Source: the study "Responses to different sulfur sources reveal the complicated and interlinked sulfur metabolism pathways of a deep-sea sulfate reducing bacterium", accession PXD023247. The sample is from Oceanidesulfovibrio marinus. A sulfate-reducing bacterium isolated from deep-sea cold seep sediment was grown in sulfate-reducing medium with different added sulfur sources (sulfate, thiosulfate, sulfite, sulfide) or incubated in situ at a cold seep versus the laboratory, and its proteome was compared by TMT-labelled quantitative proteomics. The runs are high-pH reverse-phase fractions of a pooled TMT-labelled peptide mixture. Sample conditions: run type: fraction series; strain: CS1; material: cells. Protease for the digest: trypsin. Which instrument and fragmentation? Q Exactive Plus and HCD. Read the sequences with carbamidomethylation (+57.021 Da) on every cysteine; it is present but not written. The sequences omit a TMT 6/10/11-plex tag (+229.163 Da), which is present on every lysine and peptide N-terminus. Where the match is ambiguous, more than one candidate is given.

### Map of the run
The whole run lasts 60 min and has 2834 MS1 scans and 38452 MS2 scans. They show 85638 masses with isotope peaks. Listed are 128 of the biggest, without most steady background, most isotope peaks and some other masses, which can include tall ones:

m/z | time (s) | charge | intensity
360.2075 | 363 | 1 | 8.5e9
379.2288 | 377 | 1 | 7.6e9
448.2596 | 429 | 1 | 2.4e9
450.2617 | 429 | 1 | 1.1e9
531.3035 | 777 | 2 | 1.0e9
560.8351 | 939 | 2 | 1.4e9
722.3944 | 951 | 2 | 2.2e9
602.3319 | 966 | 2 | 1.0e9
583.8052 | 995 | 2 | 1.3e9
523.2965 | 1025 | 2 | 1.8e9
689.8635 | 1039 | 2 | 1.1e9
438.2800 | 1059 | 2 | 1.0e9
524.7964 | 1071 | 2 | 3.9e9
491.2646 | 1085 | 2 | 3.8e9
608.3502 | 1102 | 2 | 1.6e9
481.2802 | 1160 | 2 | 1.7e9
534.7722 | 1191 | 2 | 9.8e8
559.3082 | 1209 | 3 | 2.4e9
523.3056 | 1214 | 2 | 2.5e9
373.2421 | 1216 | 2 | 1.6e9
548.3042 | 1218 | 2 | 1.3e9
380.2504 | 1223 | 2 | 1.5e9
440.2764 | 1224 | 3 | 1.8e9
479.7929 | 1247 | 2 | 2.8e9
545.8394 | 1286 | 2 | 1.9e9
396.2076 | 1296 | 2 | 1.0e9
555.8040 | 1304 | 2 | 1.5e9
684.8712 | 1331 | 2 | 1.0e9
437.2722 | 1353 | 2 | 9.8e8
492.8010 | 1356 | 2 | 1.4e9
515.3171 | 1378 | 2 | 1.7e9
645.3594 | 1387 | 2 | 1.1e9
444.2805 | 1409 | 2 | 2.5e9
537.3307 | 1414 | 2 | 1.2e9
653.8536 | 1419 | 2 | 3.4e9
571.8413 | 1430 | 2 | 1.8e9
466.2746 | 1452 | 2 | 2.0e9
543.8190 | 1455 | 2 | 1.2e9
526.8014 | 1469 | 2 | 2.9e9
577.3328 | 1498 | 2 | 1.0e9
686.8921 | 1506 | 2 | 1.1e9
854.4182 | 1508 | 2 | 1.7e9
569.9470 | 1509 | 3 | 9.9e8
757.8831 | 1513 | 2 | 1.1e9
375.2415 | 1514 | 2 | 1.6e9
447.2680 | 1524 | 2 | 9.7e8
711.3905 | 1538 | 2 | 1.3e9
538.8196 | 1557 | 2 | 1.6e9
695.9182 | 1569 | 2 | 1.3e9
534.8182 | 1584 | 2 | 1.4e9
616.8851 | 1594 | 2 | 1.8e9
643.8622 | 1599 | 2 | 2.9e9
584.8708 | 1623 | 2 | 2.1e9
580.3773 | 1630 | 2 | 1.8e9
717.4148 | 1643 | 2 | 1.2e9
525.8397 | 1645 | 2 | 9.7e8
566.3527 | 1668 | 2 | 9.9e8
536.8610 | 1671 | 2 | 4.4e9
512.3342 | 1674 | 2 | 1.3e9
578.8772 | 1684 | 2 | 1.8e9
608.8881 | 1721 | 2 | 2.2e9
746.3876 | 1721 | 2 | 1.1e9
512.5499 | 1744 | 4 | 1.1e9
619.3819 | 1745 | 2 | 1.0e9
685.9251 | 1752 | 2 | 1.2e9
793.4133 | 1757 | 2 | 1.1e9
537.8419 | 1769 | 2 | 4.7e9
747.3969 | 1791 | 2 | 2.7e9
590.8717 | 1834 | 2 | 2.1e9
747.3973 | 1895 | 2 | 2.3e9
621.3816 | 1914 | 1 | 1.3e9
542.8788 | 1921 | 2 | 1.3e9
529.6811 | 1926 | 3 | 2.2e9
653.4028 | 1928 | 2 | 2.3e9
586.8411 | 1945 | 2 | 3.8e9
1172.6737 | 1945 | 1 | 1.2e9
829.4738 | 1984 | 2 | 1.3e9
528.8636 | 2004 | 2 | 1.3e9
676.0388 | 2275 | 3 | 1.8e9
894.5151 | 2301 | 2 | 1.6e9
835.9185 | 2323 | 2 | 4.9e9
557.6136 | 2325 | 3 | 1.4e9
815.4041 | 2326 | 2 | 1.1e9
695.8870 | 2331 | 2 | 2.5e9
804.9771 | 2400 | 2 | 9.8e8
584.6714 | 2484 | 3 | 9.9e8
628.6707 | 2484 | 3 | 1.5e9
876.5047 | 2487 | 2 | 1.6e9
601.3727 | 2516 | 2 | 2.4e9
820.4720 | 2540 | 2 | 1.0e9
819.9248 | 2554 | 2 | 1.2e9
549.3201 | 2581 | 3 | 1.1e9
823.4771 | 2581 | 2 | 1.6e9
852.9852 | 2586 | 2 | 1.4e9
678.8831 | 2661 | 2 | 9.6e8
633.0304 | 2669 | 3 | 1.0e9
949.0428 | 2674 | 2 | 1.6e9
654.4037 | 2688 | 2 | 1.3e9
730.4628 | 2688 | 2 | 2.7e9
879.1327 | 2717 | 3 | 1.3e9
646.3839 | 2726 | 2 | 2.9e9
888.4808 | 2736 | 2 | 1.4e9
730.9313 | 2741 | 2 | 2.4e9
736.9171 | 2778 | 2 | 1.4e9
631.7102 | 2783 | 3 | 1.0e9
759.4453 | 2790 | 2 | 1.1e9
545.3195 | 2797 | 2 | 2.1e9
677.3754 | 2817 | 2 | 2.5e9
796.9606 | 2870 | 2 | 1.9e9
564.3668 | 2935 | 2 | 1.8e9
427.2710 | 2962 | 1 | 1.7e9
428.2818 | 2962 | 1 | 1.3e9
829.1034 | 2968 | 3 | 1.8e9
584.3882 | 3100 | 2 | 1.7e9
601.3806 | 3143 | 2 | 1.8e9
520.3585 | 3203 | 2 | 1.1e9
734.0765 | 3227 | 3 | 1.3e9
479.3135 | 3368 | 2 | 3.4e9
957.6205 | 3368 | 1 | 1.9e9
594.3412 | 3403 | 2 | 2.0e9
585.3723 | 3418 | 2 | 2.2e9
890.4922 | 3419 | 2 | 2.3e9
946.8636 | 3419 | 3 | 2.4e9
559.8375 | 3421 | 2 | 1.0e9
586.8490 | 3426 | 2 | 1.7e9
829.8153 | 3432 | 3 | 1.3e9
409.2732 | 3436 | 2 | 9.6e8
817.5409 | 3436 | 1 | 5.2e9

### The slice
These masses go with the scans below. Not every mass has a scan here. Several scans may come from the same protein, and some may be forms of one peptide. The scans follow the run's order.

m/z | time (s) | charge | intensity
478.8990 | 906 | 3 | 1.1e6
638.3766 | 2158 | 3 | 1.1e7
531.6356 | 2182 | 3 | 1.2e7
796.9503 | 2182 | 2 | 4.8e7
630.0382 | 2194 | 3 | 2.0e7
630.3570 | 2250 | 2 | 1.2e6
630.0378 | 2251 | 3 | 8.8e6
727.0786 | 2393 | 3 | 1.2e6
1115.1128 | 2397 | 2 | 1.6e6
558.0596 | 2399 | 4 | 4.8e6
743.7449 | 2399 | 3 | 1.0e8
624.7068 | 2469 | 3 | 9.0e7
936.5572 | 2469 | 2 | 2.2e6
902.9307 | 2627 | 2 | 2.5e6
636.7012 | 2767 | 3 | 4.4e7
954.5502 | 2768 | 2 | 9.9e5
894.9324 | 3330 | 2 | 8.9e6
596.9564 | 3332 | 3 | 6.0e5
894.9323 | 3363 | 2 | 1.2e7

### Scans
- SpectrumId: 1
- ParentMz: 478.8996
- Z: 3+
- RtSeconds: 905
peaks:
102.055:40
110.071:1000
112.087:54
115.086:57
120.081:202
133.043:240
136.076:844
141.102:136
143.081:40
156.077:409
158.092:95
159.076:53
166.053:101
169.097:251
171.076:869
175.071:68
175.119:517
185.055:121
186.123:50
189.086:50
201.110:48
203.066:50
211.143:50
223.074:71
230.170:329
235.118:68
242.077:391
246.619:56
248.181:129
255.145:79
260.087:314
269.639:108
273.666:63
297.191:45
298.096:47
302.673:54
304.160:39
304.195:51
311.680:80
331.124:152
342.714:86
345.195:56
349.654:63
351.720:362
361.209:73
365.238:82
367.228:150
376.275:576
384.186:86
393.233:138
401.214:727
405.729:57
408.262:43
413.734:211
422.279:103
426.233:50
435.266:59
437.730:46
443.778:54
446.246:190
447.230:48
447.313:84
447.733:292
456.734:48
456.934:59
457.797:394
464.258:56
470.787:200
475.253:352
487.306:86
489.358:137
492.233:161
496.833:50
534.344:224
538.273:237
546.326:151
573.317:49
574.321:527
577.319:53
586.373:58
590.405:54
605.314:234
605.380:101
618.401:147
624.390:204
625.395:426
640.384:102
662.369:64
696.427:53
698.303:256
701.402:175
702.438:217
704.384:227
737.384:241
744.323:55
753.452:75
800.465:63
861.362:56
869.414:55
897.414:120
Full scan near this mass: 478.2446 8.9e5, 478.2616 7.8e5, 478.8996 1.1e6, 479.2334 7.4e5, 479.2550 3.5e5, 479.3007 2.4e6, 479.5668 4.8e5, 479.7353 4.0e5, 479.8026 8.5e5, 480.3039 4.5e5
Peptide: MNVYCHPER
Assignment confidence: confident, 99%
From: Protein FdhD (fdhD, A0A6P1ZD38)
What each peak is: immonium H at 110.071; immonium Y at 136.076; y3 at 401.214; b3 at 574.321; y1 at 175.119; b2 at 475.253; whole tag at 230.170; y5 at 698.303; b4 at 737.384; immonium C(cam) at 133.043; y4 at 538.273; a3 at 546.326; b5 at 897.414; y4++ at 269.639; y1-NH3 at 158.092; y3-NH3 at 384.186; b1 at 361.209; y5++ at 349.654; y6 at 861.362; a5 at 869.414; immonium R-NH3 at 112.087; y3++ at 201.110; immonium E at 102.055; y2 at 304.160

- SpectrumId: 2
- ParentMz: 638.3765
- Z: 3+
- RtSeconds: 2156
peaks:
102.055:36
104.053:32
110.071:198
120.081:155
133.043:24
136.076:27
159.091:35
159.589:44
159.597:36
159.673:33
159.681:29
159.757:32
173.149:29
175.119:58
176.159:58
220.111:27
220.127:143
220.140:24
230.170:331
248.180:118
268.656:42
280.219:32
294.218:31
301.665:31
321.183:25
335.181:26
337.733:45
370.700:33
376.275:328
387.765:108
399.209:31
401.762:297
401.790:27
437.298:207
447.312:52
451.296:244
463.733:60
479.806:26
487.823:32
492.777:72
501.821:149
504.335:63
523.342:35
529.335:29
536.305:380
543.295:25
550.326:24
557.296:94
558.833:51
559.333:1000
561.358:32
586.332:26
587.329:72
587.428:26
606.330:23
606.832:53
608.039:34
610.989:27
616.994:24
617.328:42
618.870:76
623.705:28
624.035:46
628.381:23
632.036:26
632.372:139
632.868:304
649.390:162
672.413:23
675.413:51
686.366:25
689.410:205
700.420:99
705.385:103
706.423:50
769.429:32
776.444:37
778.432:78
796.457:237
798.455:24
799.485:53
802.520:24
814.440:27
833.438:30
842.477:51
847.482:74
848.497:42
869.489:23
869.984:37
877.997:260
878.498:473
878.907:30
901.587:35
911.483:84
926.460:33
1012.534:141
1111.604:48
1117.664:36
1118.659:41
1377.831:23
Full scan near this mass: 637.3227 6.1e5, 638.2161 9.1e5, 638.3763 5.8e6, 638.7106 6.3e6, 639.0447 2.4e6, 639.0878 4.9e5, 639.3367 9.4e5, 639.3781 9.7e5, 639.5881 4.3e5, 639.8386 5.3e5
Peptide: KSQVTDFLCK
Assignment confidence: confident, 99%
From: Uncharacterized protein (DQK91_21755, A0A6P1ZDK0)
What each peak is: b6++ at 559.333; y2 at 536.305; whole tag at 230.170; y1 at 376.275; b7++ at 632.868; b3++ at 401.762; b4++ at 451.296; y4 at 796.457; b8++ at 689.410; y3 at 649.390; immonium F at 120.081; b5++ at 501.821; y6 at 1012.534; parent-H2O+++ at 632.372; y5 at 911.483; y7 at 1111.604; b2++ at 337.733; y2++ at 268.656; b6 M+1 at 1118.659; b6 at 1117.664; b4 at 901.587; b9++ at 769.429; b1++ at 294.218; b1 at 587.428; b3 at 802.520; immonium C(cam) at 133.043; b6-H2O++ at 550.326

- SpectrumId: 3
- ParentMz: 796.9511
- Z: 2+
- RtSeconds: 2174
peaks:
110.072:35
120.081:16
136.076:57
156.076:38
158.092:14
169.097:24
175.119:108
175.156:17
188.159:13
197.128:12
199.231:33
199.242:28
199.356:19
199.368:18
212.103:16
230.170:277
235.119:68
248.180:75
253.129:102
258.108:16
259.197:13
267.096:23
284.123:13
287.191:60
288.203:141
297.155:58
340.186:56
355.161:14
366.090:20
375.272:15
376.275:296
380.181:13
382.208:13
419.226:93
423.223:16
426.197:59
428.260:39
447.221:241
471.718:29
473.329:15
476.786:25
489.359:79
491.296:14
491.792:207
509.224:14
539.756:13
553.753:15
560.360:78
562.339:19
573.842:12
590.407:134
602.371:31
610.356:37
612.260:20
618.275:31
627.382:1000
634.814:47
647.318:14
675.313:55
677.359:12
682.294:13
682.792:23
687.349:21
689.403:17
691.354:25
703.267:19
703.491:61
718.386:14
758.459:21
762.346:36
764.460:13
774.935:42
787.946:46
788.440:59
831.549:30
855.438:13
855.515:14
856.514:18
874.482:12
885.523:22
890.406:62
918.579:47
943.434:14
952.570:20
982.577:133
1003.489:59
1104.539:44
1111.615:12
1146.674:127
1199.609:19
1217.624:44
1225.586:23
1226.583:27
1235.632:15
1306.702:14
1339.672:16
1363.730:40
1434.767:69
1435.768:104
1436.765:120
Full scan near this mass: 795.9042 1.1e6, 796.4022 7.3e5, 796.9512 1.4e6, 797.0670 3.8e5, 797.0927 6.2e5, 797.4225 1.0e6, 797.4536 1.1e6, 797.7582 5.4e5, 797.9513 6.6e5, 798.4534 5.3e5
Peptide: GCPMSQITLK
Assignment confidence: confident, 99%
From: NifU family protein (DQK91_00555, A0A6P1ZM88)
What each peak is: y1 at 376.275; whole tag at 230.170; b2 at 447.221; y3 at 590.407; y8 at 1146.674; a2 at 419.226; y2 at 489.359; b6 at 890.406; y4 at 703.491; b1 at 287.191; parent-NH3++ at 788.440; b7 at 1003.489; b4 at 675.313; y6 at 918.579; parent-H2O++ at 787.946; b8 at 1104.539; b9 at 1217.624; b5 at 762.346; y5 at 831.549; b9-H2O at 1199.609; y9 at 1306.702; a4 at 647.318; a1 at 259.197; y8++ at 573.842

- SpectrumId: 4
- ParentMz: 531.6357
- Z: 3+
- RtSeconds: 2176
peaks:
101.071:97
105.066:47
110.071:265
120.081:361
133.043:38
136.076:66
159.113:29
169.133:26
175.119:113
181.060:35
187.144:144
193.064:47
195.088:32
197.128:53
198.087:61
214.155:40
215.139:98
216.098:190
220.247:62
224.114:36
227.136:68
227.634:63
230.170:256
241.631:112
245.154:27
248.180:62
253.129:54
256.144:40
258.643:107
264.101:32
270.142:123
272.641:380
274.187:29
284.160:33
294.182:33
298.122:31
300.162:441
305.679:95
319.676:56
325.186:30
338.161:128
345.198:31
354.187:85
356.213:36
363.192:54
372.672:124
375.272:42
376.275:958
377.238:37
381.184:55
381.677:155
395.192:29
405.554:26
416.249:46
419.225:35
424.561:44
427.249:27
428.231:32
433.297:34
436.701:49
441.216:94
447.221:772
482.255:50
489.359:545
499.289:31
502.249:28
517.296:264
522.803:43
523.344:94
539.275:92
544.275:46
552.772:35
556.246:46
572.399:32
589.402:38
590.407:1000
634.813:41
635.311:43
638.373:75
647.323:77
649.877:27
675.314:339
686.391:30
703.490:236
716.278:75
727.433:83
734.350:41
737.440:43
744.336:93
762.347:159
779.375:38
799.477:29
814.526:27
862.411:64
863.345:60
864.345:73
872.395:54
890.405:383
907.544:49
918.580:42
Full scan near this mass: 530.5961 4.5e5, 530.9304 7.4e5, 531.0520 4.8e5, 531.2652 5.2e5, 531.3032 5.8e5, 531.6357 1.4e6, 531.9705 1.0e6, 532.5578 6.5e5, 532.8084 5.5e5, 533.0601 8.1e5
The same neutral mass as scan 3, at another charge and at about the same time. The peaks in common include that scan's b4, b5, b6, y1, y2, y3, y4 and y6.
Peptide: GCPMSQITLK
Assignment confidence: confident, 99%
From: NifU family protein (DQK91_00555, A0A6P1ZM88)
What each peak is: y3 at 590.407; y1 at 376.275; b2 at 447.221; y2 at 489.359; b6 at 890.405; b4 at 675.314; whole tag at 230.170; y4 at 703.490; int(SQ) at 216.098; b5 at 762.347; int(IT-CO) at 187.144; int(IT) at 215.139; immonium Q at 101.071; b5-H2O at 744.336; a4 at 647.323; a6 at 862.411; int(SQ-H2O) at 198.087; b6-H2O at 872.395; int(IT-H2O) at 197.128; b3 at 544.275; y6 at 918.580; a5 at 734.350; immonium C(cam) at 133.043; a2 at 419.225; y3-H2O at 572.399; y5-NH3 at 814.526
Likely interfering peptide: WTPLFCDHER (3+, m/z 530.60): y1 at 175.119; y3 at 441.216; b2 at 517.296; y4 at 556.246; y5 at 716.278; b4 at 727.433; y6 at 863.345

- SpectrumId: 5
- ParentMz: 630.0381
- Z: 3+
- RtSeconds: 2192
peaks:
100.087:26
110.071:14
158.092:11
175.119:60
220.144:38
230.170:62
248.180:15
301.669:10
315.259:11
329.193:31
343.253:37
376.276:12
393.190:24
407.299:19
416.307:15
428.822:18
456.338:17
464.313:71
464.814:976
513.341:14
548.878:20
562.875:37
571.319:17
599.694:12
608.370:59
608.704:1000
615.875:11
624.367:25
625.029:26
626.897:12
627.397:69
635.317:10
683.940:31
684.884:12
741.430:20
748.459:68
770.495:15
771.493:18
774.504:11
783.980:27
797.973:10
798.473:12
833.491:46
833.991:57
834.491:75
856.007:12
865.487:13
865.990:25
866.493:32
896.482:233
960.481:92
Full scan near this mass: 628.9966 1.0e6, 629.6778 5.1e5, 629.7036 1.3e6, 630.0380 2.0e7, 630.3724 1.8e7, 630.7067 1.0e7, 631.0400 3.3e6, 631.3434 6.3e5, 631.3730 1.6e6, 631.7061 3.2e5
Peptide: LIKDPVEIEAM[Oxidation]R
Assignment confidence: confident, 99%
From: Aminopeptidase P family protein (E8L03_18270, A0ABX6NJI9)
What each peak is: parent-CH4SO+++ at 608.704; b4++ at 464.814; y8-CH4SO at 896.482; y8 at 960.481; b7++ at 627.397; b9++ at 748.459; whole tag at 230.170; y1 at 175.119; b6++ at 562.875; b1 at 343.253; y3-CH4SO at 329.193; b8++ at 683.940; b10++ at 783.980; parent-NH3+++ at 624.367; y3 at 393.190; b3++ at 407.299; y5-CH4SO at 571.319; b2 at 456.338; b5++ at 513.341; a1 at 315.259; y1-NH3 at 158.092; y5 at 635.317

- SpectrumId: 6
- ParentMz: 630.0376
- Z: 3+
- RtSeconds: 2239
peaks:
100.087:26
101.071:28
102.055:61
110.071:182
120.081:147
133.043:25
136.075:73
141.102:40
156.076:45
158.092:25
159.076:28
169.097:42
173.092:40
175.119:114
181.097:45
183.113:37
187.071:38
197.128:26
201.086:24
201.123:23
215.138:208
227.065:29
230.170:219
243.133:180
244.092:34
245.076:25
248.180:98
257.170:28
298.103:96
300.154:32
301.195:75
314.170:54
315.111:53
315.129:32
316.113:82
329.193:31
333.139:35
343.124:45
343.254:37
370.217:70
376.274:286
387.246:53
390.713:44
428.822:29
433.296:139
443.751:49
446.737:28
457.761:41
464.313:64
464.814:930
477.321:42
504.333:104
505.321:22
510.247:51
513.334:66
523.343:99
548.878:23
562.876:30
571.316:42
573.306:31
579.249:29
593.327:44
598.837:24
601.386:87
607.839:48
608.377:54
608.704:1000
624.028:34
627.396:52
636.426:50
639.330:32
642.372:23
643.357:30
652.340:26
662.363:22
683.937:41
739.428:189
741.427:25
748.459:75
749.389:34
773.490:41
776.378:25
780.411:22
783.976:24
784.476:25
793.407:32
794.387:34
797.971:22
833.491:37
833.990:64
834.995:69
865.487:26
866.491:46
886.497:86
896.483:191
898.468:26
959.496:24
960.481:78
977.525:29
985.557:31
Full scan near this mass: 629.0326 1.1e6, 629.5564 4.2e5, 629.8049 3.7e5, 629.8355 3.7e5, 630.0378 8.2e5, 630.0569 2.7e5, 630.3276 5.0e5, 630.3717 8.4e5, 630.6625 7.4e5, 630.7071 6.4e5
Same precursor as scan 5. The peaks in common include that scan's b4++, b6++, b7++, b8++, b9++, b10++, y1 and y8.
Peptide: LIKDPVEIEAM[Oxidation]R
Assignment confidence: confident, 99%
From: Aminopeptidase P family protein (E8L03_18270, A0ABX6NJI9)
What each peak is: parent-CH4SO+++ at 608.704; b4++ at 464.814; whole tag at 230.170; y8-CH4SO at 896.483; y1 at 175.119; b5-H2O++ at 504.333; y8 at 960.481; b9++ at 748.459; immonium E at 102.055; int(IEA) at 314.170; b7++ at 627.396; y5-CH4SO at 571.316; b8++ at 683.937; b1 at 343.254; parent-H2O+++ at 624.028; int(PVEIEA) at 639.330; y3-CH4SO at 329.193; b6++ at 562.876; y1-NH3 at 158.092; b10++ M+1 at 784.476; b10++ at 783.976

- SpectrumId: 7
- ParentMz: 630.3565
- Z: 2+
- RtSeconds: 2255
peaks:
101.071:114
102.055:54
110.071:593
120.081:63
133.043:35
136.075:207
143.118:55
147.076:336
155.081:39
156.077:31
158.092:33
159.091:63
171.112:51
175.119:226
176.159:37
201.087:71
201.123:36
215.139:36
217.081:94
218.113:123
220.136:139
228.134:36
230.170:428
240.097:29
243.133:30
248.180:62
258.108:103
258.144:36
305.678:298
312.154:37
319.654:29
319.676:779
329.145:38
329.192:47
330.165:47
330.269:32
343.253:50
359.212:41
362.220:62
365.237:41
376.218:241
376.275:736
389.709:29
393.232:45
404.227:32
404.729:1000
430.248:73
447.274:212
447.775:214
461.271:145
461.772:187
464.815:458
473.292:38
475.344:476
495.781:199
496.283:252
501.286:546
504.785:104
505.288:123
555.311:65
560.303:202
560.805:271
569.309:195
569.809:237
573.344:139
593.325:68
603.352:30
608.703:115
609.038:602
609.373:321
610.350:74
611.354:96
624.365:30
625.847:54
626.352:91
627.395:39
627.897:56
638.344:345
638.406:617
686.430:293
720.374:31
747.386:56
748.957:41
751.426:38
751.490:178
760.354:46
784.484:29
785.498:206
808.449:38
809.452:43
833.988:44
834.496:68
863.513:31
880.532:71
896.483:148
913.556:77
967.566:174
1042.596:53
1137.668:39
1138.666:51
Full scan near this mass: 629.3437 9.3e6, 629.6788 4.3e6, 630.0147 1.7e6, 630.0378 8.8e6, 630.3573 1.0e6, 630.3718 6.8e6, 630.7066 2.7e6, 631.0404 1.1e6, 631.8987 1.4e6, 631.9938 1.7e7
Peptide: TLELVQEAQ
Assignment confidence: leaning, 65%
From: Aminopeptidase P family protein (E8L03_18270, A0ABX6NJI9), if the peptide is right
What each peak is: whole tag at 230.170; y1 at 147.076; b4 at 686.430; b5 at 785.498; b3 at 573.344; y2 at 218.113; immonium Q at 101.071; b6 at 913.556; y2-NH3 at 201.087; immonium E at 102.055; b7 at 1042.596; y3-H2O at 329.145

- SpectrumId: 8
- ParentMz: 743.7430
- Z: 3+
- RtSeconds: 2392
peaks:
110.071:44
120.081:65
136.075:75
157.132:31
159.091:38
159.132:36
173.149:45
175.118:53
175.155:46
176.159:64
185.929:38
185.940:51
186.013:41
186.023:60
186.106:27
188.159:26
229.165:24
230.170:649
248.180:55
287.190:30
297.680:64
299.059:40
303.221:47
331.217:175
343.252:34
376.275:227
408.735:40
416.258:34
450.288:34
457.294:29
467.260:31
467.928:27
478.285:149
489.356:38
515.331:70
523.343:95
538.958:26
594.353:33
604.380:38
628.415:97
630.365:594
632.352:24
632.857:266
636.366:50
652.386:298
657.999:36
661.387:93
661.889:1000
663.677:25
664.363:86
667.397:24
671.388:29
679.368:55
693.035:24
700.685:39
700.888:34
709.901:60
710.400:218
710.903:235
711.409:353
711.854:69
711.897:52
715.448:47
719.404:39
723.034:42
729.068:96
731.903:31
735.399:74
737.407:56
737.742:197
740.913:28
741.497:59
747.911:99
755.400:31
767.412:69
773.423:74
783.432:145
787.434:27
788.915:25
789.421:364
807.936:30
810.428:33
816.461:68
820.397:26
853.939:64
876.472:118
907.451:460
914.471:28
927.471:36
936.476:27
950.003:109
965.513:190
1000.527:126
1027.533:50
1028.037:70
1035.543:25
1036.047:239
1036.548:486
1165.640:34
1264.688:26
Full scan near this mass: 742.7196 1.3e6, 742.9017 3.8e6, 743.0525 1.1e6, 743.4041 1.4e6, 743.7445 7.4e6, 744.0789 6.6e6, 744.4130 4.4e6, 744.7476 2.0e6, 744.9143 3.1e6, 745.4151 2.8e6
Peptide: TFWAGDKPTDEFK
Assignment confidence: confident, 99%
From: Aminopeptidase P family protein (E8L03_18270, A0ABX6NJI9)
What each peak is: y7++ at 661.889; whole tag at 230.170; b6 at 907.451; b10++ at 789.421; y8-H2O++ M+2 at 711.409; y3 at 652.386; b7++ at 632.857; y8-H2O++ M+1 at 710.903; y1 at 376.275; y8-H2O++ at 710.400; parent-H2O+++ at 737.742; y6 at 965.513; b1 at 331.217; b2 at 478.285; y10++ at 783.432; y11++ at 876.472; y12++ at 950.003; y9++ at 747.911; y2 at 523.343; b3 at 664.363; b4 at 735.399; y4 at 767.412; immonium F at 120.081; b11++ at 853.939; a3 at 636.366; a1 at 303.221; y8++ at 719.404; immonium W at 159.091; b12++ at 927.471; a2 at 450.288; b9++ at 731.903; int(DKPT) at 671.388

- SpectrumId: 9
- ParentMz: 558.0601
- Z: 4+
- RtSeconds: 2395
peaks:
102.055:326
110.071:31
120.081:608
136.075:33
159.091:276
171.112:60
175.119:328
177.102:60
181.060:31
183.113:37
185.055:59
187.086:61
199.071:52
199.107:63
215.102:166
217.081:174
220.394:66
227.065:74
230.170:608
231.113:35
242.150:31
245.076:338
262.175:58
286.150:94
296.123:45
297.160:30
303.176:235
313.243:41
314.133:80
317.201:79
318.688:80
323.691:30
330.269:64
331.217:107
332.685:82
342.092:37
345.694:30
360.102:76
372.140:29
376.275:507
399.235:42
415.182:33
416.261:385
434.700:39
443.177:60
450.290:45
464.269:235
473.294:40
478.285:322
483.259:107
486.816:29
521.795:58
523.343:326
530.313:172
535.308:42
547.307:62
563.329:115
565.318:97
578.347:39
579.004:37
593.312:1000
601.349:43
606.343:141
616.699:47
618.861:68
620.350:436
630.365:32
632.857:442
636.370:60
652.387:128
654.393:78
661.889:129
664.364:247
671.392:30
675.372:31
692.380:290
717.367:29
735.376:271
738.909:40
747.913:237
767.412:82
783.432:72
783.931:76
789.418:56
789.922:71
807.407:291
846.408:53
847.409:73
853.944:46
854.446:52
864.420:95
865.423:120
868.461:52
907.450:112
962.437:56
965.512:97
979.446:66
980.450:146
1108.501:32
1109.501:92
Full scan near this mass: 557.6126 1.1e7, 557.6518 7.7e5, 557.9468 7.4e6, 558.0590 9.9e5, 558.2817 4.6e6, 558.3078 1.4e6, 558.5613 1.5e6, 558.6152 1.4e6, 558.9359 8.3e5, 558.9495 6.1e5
The same neutral mass as scan 8, at another charge and at about the same time. The peaks in common include that scan's y1, y2, y3, y4, y6, y7++, y9++ and y10++.
Peptide: TFWAGDKPTDEFK
Assignment confidence: confident, 99%
From: Aminopeptidase P family protein (E8L03_18270, A0ABX6NJI9)
What each peak is: whole tag at 230.170; immonium F at 120.081; y1 at 376.275; b7++ at 632.857; immonium E at 102.055; y2 at 523.343; b2 at 478.285; immonium W at 159.091; b3 at 664.364; y9++ at 747.913; int(GDK) at 530.313; y7++ at 661.889; y3 at 652.387; b6 at 907.450; y6++ at 483.259; b1 at 331.217; y6 at 965.512; y4 at 767.412; int(PTD) at 314.133; y10++ M+1 at 783.931; y10++ at 783.432; b10++ M+1 at 789.922; a3 at 636.370; int(PTDE) at 443.177; y2++ at 262.175; b10++ at 789.418; y5 at 868.461; b11++ M+1 at 854.446; b11++ at 853.944; int(PTD-H2O) at 296.123; a2 at 450.290; int(AGDK) at 601.349; y9-H2O++ at 738.909; int(DKPT) at 671.392
Likely interfering peptide: SFEVDEDGFLQR (3+, m/z 557.61): y1 at 175.119; y2 at 303.176; y3 at 416.261; b2 at 464.269; y4 at 563.329; b3 at 593.312; y5 at 620.350; b4 at 692.380; y6 at 735.376; b5 at 807.407; y7 at 864.420; y8 at 979.446; b8 at 1108.501

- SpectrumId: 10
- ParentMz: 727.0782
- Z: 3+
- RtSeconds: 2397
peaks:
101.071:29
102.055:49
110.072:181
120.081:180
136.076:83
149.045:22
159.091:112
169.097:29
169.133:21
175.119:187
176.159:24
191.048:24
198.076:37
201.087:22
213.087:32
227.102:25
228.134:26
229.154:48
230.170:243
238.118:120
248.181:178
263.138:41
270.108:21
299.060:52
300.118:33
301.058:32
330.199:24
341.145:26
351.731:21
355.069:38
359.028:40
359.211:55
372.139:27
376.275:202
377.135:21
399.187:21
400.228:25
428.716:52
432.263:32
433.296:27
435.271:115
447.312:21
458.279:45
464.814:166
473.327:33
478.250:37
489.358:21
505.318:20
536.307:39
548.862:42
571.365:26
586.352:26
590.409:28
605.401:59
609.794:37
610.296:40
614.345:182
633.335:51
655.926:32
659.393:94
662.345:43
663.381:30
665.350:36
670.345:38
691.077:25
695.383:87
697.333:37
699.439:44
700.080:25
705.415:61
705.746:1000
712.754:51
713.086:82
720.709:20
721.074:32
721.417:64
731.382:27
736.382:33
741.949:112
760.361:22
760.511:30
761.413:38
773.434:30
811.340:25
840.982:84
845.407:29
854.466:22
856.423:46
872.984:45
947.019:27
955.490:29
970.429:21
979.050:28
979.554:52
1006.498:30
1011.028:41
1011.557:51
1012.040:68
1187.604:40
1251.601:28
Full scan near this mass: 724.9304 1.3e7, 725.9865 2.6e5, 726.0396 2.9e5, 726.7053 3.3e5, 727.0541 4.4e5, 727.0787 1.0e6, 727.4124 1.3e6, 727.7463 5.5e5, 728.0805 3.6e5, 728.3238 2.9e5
Peptide: EVIKPALTGDM[Oxidation]DFIR
Assignment confidence: confident, 99%
From: TetR family transcriptional regulator (DQK91_18550, A0A6P1ZBK1)
What each peak is: parent-CH4SO+++ at 705.746; whole tag at 230.170; y1 at 175.119; immonium F at 120.081; b4++ at 464.814; y3 at 435.271; b10++ at 741.949; b7++ at 605.401; b1 at 359.211; y5-CH4SO at 633.335; immonium E at 102.055; b12++ at 872.984; b2 at 458.279; b6++ at 548.862; y11-CH4SO at 1187.604; y5 at 697.333; b8++ at 655.926; parent-H2O+++ at 721.074; y11 at 1251.601; b3 at 571.365; y8 at 970.429

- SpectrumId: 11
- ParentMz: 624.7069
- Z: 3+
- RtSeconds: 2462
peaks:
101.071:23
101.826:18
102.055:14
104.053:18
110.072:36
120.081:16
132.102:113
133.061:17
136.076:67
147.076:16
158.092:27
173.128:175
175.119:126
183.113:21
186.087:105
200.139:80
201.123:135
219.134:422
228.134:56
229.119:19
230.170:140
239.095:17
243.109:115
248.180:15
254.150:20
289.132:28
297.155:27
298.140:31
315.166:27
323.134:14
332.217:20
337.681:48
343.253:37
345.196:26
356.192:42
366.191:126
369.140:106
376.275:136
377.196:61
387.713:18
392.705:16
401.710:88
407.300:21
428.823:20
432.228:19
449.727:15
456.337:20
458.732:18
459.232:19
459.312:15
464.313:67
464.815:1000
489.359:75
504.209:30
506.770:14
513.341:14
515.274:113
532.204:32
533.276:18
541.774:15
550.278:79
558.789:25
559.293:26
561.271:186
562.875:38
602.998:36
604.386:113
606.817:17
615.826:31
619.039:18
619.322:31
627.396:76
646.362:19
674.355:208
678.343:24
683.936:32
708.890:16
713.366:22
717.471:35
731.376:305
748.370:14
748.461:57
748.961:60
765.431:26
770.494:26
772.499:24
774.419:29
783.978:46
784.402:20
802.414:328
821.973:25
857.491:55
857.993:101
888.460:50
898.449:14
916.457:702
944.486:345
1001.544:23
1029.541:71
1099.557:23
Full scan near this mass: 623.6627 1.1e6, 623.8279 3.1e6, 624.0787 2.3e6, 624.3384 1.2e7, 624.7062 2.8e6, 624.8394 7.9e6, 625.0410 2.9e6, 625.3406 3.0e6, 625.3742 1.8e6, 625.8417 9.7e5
Compared with scan 6, this peptide measures about 15.99 Da lighter. Shared peaks include that scan's b1, b4++, b6++, b7++, b8++, b9++, b10++ and y1. Moved by the same mass: that scan's y8 to 944.486.
Peptide: LIKDPVEIEAMR
Assignment confidence: confident, 99%
From: Aminopeptidase P family protein (E8L03_18270, A0ABX6NJI9)
What each peak is: b4++ at 464.815; y8 at 944.486; whole tag at 230.170; y1 at 175.119; b7++ at 627.396; y3 at 377.196; b9++ M+1 at 748.961; b9++ at 748.461; b10++ at 783.978; b6++ at 562.875; b1 at 343.253; b8++ at 683.936; y5 at 619.322; y2-NH3 at 289.132; y1-NH3 at 158.092; y11++ at 765.431; b3++ at 407.300; b2 at 456.337; immonium M at 104.053; y10++ at 708.890; b5++ at 513.341; y6 at 748.370; immonium E at 102.055
Likely interfering peptide: DSELGANISI (2+, m/z 624.34): y1 at 132.102; y2 at 219.134; y3 at 332.217; b2 at 432.228; b3 at 561.271; b4 at 674.355; b5 at 731.376; b6 at 802.414; b7 at 916.457; b8 at 1029.541

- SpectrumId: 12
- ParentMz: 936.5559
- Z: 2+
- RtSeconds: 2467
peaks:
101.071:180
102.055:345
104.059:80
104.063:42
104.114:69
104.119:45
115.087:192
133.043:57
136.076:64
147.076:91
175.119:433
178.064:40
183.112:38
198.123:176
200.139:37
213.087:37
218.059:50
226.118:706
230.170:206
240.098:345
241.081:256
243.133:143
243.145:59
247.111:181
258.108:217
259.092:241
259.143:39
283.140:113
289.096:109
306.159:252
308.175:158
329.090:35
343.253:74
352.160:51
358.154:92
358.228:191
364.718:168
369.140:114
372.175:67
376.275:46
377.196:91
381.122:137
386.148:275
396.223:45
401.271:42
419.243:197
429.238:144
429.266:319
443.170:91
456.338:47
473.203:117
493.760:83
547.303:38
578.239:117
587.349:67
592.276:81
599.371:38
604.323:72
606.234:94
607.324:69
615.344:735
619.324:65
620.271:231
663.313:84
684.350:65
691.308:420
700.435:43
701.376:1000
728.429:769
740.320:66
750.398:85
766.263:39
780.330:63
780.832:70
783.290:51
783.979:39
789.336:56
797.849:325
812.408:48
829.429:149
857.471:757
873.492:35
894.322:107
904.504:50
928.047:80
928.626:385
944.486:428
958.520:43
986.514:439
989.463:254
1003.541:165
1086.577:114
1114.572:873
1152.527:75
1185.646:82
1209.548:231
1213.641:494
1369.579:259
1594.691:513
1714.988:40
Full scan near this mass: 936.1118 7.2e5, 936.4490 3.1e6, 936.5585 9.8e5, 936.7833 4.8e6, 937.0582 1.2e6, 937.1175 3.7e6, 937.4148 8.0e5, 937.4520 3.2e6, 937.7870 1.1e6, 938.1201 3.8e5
Same neutral mass as scan 11, in a different charge state and at about the same time. Shared peaks include that scan's b1, b2, b10++, y1, y3, y5 and y8.
Peptide: LIKDPVEIEAMR
Assignment confidence: fairly confident, 90%
From: Aminopeptidase P family protein (E8L03_18270, A0ABX6NJI9)
What each peak is: y1 at 175.119; y8 at 944.486; b4 at 928.626; immonium E at 102.055; y2 at 306.159; whole tag at 230.170; y7-H2O at 829.429; y3 at 377.196; parent-NH3++ at 928.047; b1 at 343.253; y5 at 619.324; b2 at 456.338; b10++ at 783.979
Likely interfering peptide: QAWLEEQVPQCGYCQPGQIMR (3+, m/z 936.45): y3 at 419.243; b2 at 429.266; y4 at 547.303; y5 at 604.323; b3 at 615.344; y6 at 701.376; b4 at 728.429; b5 at 857.471; b6 at 986.514; y8 at 989.463; b7 at 1114.572; y9 at 1152.527; y10 at 1209.548; b8 at 1213.641; y11 at 1369.579; y13 at 1594.691

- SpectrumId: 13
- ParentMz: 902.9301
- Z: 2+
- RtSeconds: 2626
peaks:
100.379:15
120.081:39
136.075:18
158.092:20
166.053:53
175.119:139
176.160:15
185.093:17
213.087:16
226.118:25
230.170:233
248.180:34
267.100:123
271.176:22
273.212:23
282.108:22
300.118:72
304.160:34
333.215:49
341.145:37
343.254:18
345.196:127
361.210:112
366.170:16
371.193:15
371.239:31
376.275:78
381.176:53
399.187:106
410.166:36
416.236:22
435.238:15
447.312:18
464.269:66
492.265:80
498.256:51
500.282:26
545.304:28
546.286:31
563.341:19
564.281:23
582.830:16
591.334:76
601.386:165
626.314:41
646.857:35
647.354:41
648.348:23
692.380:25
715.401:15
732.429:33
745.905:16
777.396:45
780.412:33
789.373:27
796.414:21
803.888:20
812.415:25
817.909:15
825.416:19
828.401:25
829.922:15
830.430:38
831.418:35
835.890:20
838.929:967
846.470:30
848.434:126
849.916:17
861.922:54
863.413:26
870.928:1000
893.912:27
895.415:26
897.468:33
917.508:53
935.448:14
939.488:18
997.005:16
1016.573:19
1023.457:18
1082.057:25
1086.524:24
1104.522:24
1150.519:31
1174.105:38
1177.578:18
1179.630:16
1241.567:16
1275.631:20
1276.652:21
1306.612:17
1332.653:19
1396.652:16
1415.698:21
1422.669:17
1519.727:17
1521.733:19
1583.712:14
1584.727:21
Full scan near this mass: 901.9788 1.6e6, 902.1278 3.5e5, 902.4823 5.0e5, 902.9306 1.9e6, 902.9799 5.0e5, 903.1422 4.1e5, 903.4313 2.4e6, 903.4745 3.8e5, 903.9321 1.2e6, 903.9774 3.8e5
Peptide: DFVTM[Oxidation]CLEEM[Oxidation]LR
Assignment confidence: fairly confident, 90%
From: Uncharacterized protein (DQK91_21755, A0A6P1ZDK0)
What each peak is: parent-CH4SO++ at 870.928; whole tag at 230.170; y1 at 175.119; b1 at 345.196; b2 at 492.265; b3 at 591.334; a2 at 464.269; immonium F at 120.081; y3-CH4SO at 371.239; y9-CH4SO at 1150.519; y6-NH3 at 789.373; y4-CH4SO at 500.282; b4 at 692.380; y4 at 564.281; y2-NH3 at 271.176; y1-NH3 at 158.092; a3 at 563.341; b8-CH4SO at 1177.578; b9-CH4SO at 1306.612; b8 at 1241.567; y11-CH4SO at 1396.652; y3 at 435.238; b6-CH4SO at 935.448

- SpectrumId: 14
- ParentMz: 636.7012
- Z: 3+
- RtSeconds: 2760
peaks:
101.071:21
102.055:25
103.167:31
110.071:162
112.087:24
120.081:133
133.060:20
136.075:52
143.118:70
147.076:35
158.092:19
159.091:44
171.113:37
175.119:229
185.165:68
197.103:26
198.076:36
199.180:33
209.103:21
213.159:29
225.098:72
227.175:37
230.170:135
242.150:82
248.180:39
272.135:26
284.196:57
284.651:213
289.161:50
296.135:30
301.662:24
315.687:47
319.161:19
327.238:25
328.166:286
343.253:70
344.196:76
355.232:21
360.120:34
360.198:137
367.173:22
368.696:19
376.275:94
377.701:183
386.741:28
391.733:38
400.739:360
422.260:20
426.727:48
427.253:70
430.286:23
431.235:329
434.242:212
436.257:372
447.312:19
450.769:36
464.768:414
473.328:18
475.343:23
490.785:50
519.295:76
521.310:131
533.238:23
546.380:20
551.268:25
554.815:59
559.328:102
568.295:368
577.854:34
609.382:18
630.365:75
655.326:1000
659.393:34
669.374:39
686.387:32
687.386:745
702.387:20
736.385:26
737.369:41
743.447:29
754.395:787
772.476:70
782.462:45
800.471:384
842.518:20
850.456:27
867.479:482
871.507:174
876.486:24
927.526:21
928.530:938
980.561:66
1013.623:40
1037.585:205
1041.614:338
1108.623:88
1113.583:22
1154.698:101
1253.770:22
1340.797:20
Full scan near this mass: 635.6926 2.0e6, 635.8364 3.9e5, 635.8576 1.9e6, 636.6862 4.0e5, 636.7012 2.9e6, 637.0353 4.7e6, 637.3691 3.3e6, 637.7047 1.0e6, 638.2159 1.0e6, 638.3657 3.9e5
Peptide: ISEAGLAGLLVSHAANR
Assignment confidence: confident, 99%
From: Aminopeptidase P family protein (E8L03_18270, A0ABX6NJI9)
What each peak is: y6 at 655.326; b8 at 928.530; y7 at 754.395; b5 at 687.386; y8 at 867.479; b6 at 800.471; y5 at 568.295; b9 at 1041.614; y4 at 431.235; y6++ at 328.166; y1 at 175.119; y5++ at 284.651; y8++ at 434.242; y10 at 1037.585; y7++ at 377.701; b7 at 871.507; immonium H at 110.071; y3 at 360.198; whole tag at 230.170; b3 at 559.328; b10 at 1154.698; y11 at 1108.623; int(AGL) at 242.150; y10++ at 519.295; b4 at 630.365; int(SH) at 225.098; int(GL-CO) at 143.118; a6 at 772.476; b1 at 343.253; int(LV-CO) at 185.165; y9 at 980.561; y11++ at 554.815; int(GLL) at 284.196; y2 at 289.161; y9++ at 490.785; b6-H2O at 782.462; y7-NH3 at 737.369; a9 at 1013.623; b5-H2O at 669.374; int(GL) at 171.113; int(LL) at 227.175; a5 at 659.393; int(LL-CO) at 199.180; int(SHA) at 296.135; int(LV) at 213.159; y8-NH3 at 850.456; int(SH-CO) at 197.103; y7-H2O at 736.385; y2-NH3 at 272.135; y5-NH3 at 551.268; immonium E at 102.055; immonium R-NH3 at 112.087; b2 at 430.286; int(SHAA) at 367.173; b11 at 1253.770; int(HA) at 209.103; int(LAGL) at 355.232; b12 at 1340.797; y1-NH3 at 158.092; y6-H2O++ at 319.161; y7-H2O++ at 368.696

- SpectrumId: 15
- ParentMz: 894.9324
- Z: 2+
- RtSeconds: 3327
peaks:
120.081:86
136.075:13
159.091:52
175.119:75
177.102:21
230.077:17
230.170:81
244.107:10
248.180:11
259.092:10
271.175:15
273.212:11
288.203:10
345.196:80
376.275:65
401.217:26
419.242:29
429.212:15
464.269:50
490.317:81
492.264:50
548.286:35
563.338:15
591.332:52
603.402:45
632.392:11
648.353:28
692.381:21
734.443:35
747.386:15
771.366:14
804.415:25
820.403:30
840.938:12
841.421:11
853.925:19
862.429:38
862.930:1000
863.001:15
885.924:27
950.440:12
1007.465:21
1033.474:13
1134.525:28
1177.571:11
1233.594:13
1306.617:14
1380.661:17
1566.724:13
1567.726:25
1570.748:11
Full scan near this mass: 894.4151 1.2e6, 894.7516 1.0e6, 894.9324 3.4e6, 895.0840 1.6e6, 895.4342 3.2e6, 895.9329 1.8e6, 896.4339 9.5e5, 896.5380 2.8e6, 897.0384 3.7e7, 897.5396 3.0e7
Compared with scan 13, the neutral mass is about 16.00 Da lighter. The peaks in common include scan 13's b1, b2, b3, b4 and y1. Moved by the same mass: that scan's y3 to 419.242, y4 to 548.286.
Peptide: DFVTM[Oxidation]CLEEMLR
Assignment confidence: confident, 99%
From: Uncharacterized protein (DQK91_21755, A0A6P1ZDK0)
What each peak is: parent-CH4SO++ at 862.930; immonium F at 120.081; whole tag at 230.170; b1 at 345.196; y1 at 175.119; b3 at 591.332; a2 at 464.269; b2 at 492.264; y4 at 548.286; y3 at 419.242; y9-CH4SO at 1134.525; parent-H2O++ at 885.924; b4 at 692.381; y11-CH4SO at 1380.661; y2-NH3 at 271.175; a3 at 563.338; b9-CH4SO at 1306.617; y10-CH4SO at 1233.594; y8-CH4SO at 1033.474; y7 at 950.440; b8-CH4SO at 1177.571; y2 at 288.203

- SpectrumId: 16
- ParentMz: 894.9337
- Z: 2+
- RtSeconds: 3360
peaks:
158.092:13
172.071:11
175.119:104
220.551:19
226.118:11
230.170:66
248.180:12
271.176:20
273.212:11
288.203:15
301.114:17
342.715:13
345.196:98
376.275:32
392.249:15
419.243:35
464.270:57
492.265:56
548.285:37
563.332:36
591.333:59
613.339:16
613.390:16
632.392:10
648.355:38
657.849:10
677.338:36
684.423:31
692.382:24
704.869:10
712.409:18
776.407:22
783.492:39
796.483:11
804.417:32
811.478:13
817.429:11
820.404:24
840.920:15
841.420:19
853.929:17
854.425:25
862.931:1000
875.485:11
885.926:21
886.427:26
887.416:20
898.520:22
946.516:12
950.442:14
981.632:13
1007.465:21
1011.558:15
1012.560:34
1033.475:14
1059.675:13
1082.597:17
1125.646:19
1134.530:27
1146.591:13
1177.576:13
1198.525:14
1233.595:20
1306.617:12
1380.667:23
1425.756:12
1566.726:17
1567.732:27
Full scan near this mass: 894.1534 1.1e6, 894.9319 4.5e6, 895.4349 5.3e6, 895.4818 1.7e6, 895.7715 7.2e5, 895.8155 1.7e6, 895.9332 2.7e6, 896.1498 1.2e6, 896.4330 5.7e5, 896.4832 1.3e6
Same precursor as scan 15. Recurring here: scan 15's b2, b3, b4, y1, y2, y3, y4 and y7.
Peptide: DFVTM[Oxidation]CLEEMLR
Assignment confidence: confident, 99%
From: Uncharacterized protein (DQK91_21755, A0A6P1ZDK0)
What each peak is: parent-CH4SO++ at 862.931; y1 at 175.119; b1 at 345.196; whole tag at 230.170; b3 at 591.333; a2 at 464.270; b2 at 492.265; y4 at 548.285; y3 at 419.243; y9-CH4SO at 1134.530; parent-H2O++ M+1 at 886.427; b4 at 692.382; y11-CH4SO at 1380.667; parent-H2O++ at 885.926; y2-NH3 at 271.176; y10-CH4SO at 1233.595; y2 at 288.203; y8-CH4SO at 1033.475; y9 at 1198.525; y7 at 950.442; b8-CH4SO at 1177.576; y1-NH3 at 158.092; b9-CH4SO at 1306.617

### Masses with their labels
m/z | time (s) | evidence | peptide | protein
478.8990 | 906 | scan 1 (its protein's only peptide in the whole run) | MNVYCHPER | fdhD (rests on one peptide)
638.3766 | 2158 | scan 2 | KSQVTDFLCK | Uncharacterized protein (A0A6P1ZDK0)
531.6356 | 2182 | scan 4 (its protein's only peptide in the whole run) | GCPMSQITLK | NifU family protein (A0A6P1ZM88) (rests on one peptide)
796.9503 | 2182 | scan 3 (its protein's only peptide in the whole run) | GCPMSQITLK | NifU family protein (A0A6P1ZM88) (rests on one peptide)
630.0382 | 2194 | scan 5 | LIKDPVEIEAM[Oxidation]R | Aminopeptidase P family protein (A0ABX6NJI9)
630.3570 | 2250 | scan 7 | TLELVQEAQ (uncertain) | Aminopeptidase P family protein (A0ABX6NJI9), if the peptide is right
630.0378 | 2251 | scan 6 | LIKDPVEIEAM[Oxidation]R | Aminopeptidase P family protein (A0ABX6NJI9)
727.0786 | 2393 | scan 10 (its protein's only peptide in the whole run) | EVIKPALTGDM[Oxidation]DFIR | TetR family transcriptional regulator (A0A6P1ZBK1) (rests on one peptide)
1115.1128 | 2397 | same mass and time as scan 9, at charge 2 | TFWAGDKPTDEFK | Aminopeptidase P family protein (A0ABX6NJI9)
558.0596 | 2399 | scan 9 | TFWAGDKPTDEFK | Aminopeptidase P family protein (A0ABX6NJI9)
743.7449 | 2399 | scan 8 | TFWAGDKPTDEFK | Aminopeptidase P family protein (A0ABX6NJI9)
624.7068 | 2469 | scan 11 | LIKDPVEIEAMR | Aminopeptidase P family protein (A0ABX6NJI9)
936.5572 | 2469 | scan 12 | LIKDPVEIEAMR | Aminopeptidase P family protein (A0ABX6NJI9)
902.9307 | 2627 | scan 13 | DFVTM[Oxidation]CLEEM[Oxidation]LR | Uncharacterized protein (A0A6P1ZDK0)
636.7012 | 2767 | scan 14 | ISEAGLAGLLVSHAANR | Aminopeptidase P family protein (A0ABX6NJI9)
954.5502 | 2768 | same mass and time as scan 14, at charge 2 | ISEAGLAGLLVSHAANR | Aminopeptidase P family protein (A0ABX6NJI9)
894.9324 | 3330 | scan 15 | DFVTM[Oxidation]CLEEMLR | Uncharacterized protein (A0A6P1ZDK0)
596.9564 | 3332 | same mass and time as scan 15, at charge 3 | DFVTM[Oxidation]CLEEMLR | Uncharacterized protein (A0A6P1ZDK0)
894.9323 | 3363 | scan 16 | DFVTM[Oxidation]CLEEMLR | Uncharacterized protein (A0A6P1ZDK0)

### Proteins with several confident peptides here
- Scans 2, 13, 15 and 16: 2 peptides of Uncharacterized protein (DQK91_21755, A0A6P1ZDK0). These scans cover residues 102-113 and 172-181 of its 189 residues.
- Scans 5, 6, 8, 9, 11, 12 and 14: 3 peptides of Aminopeptidase P family protein (E8L03_18270, A0ABX6NJI9). These scans cover residues 17-33, 141-152 and 242-254 of its 359 residues. Scan 7 may belong here too.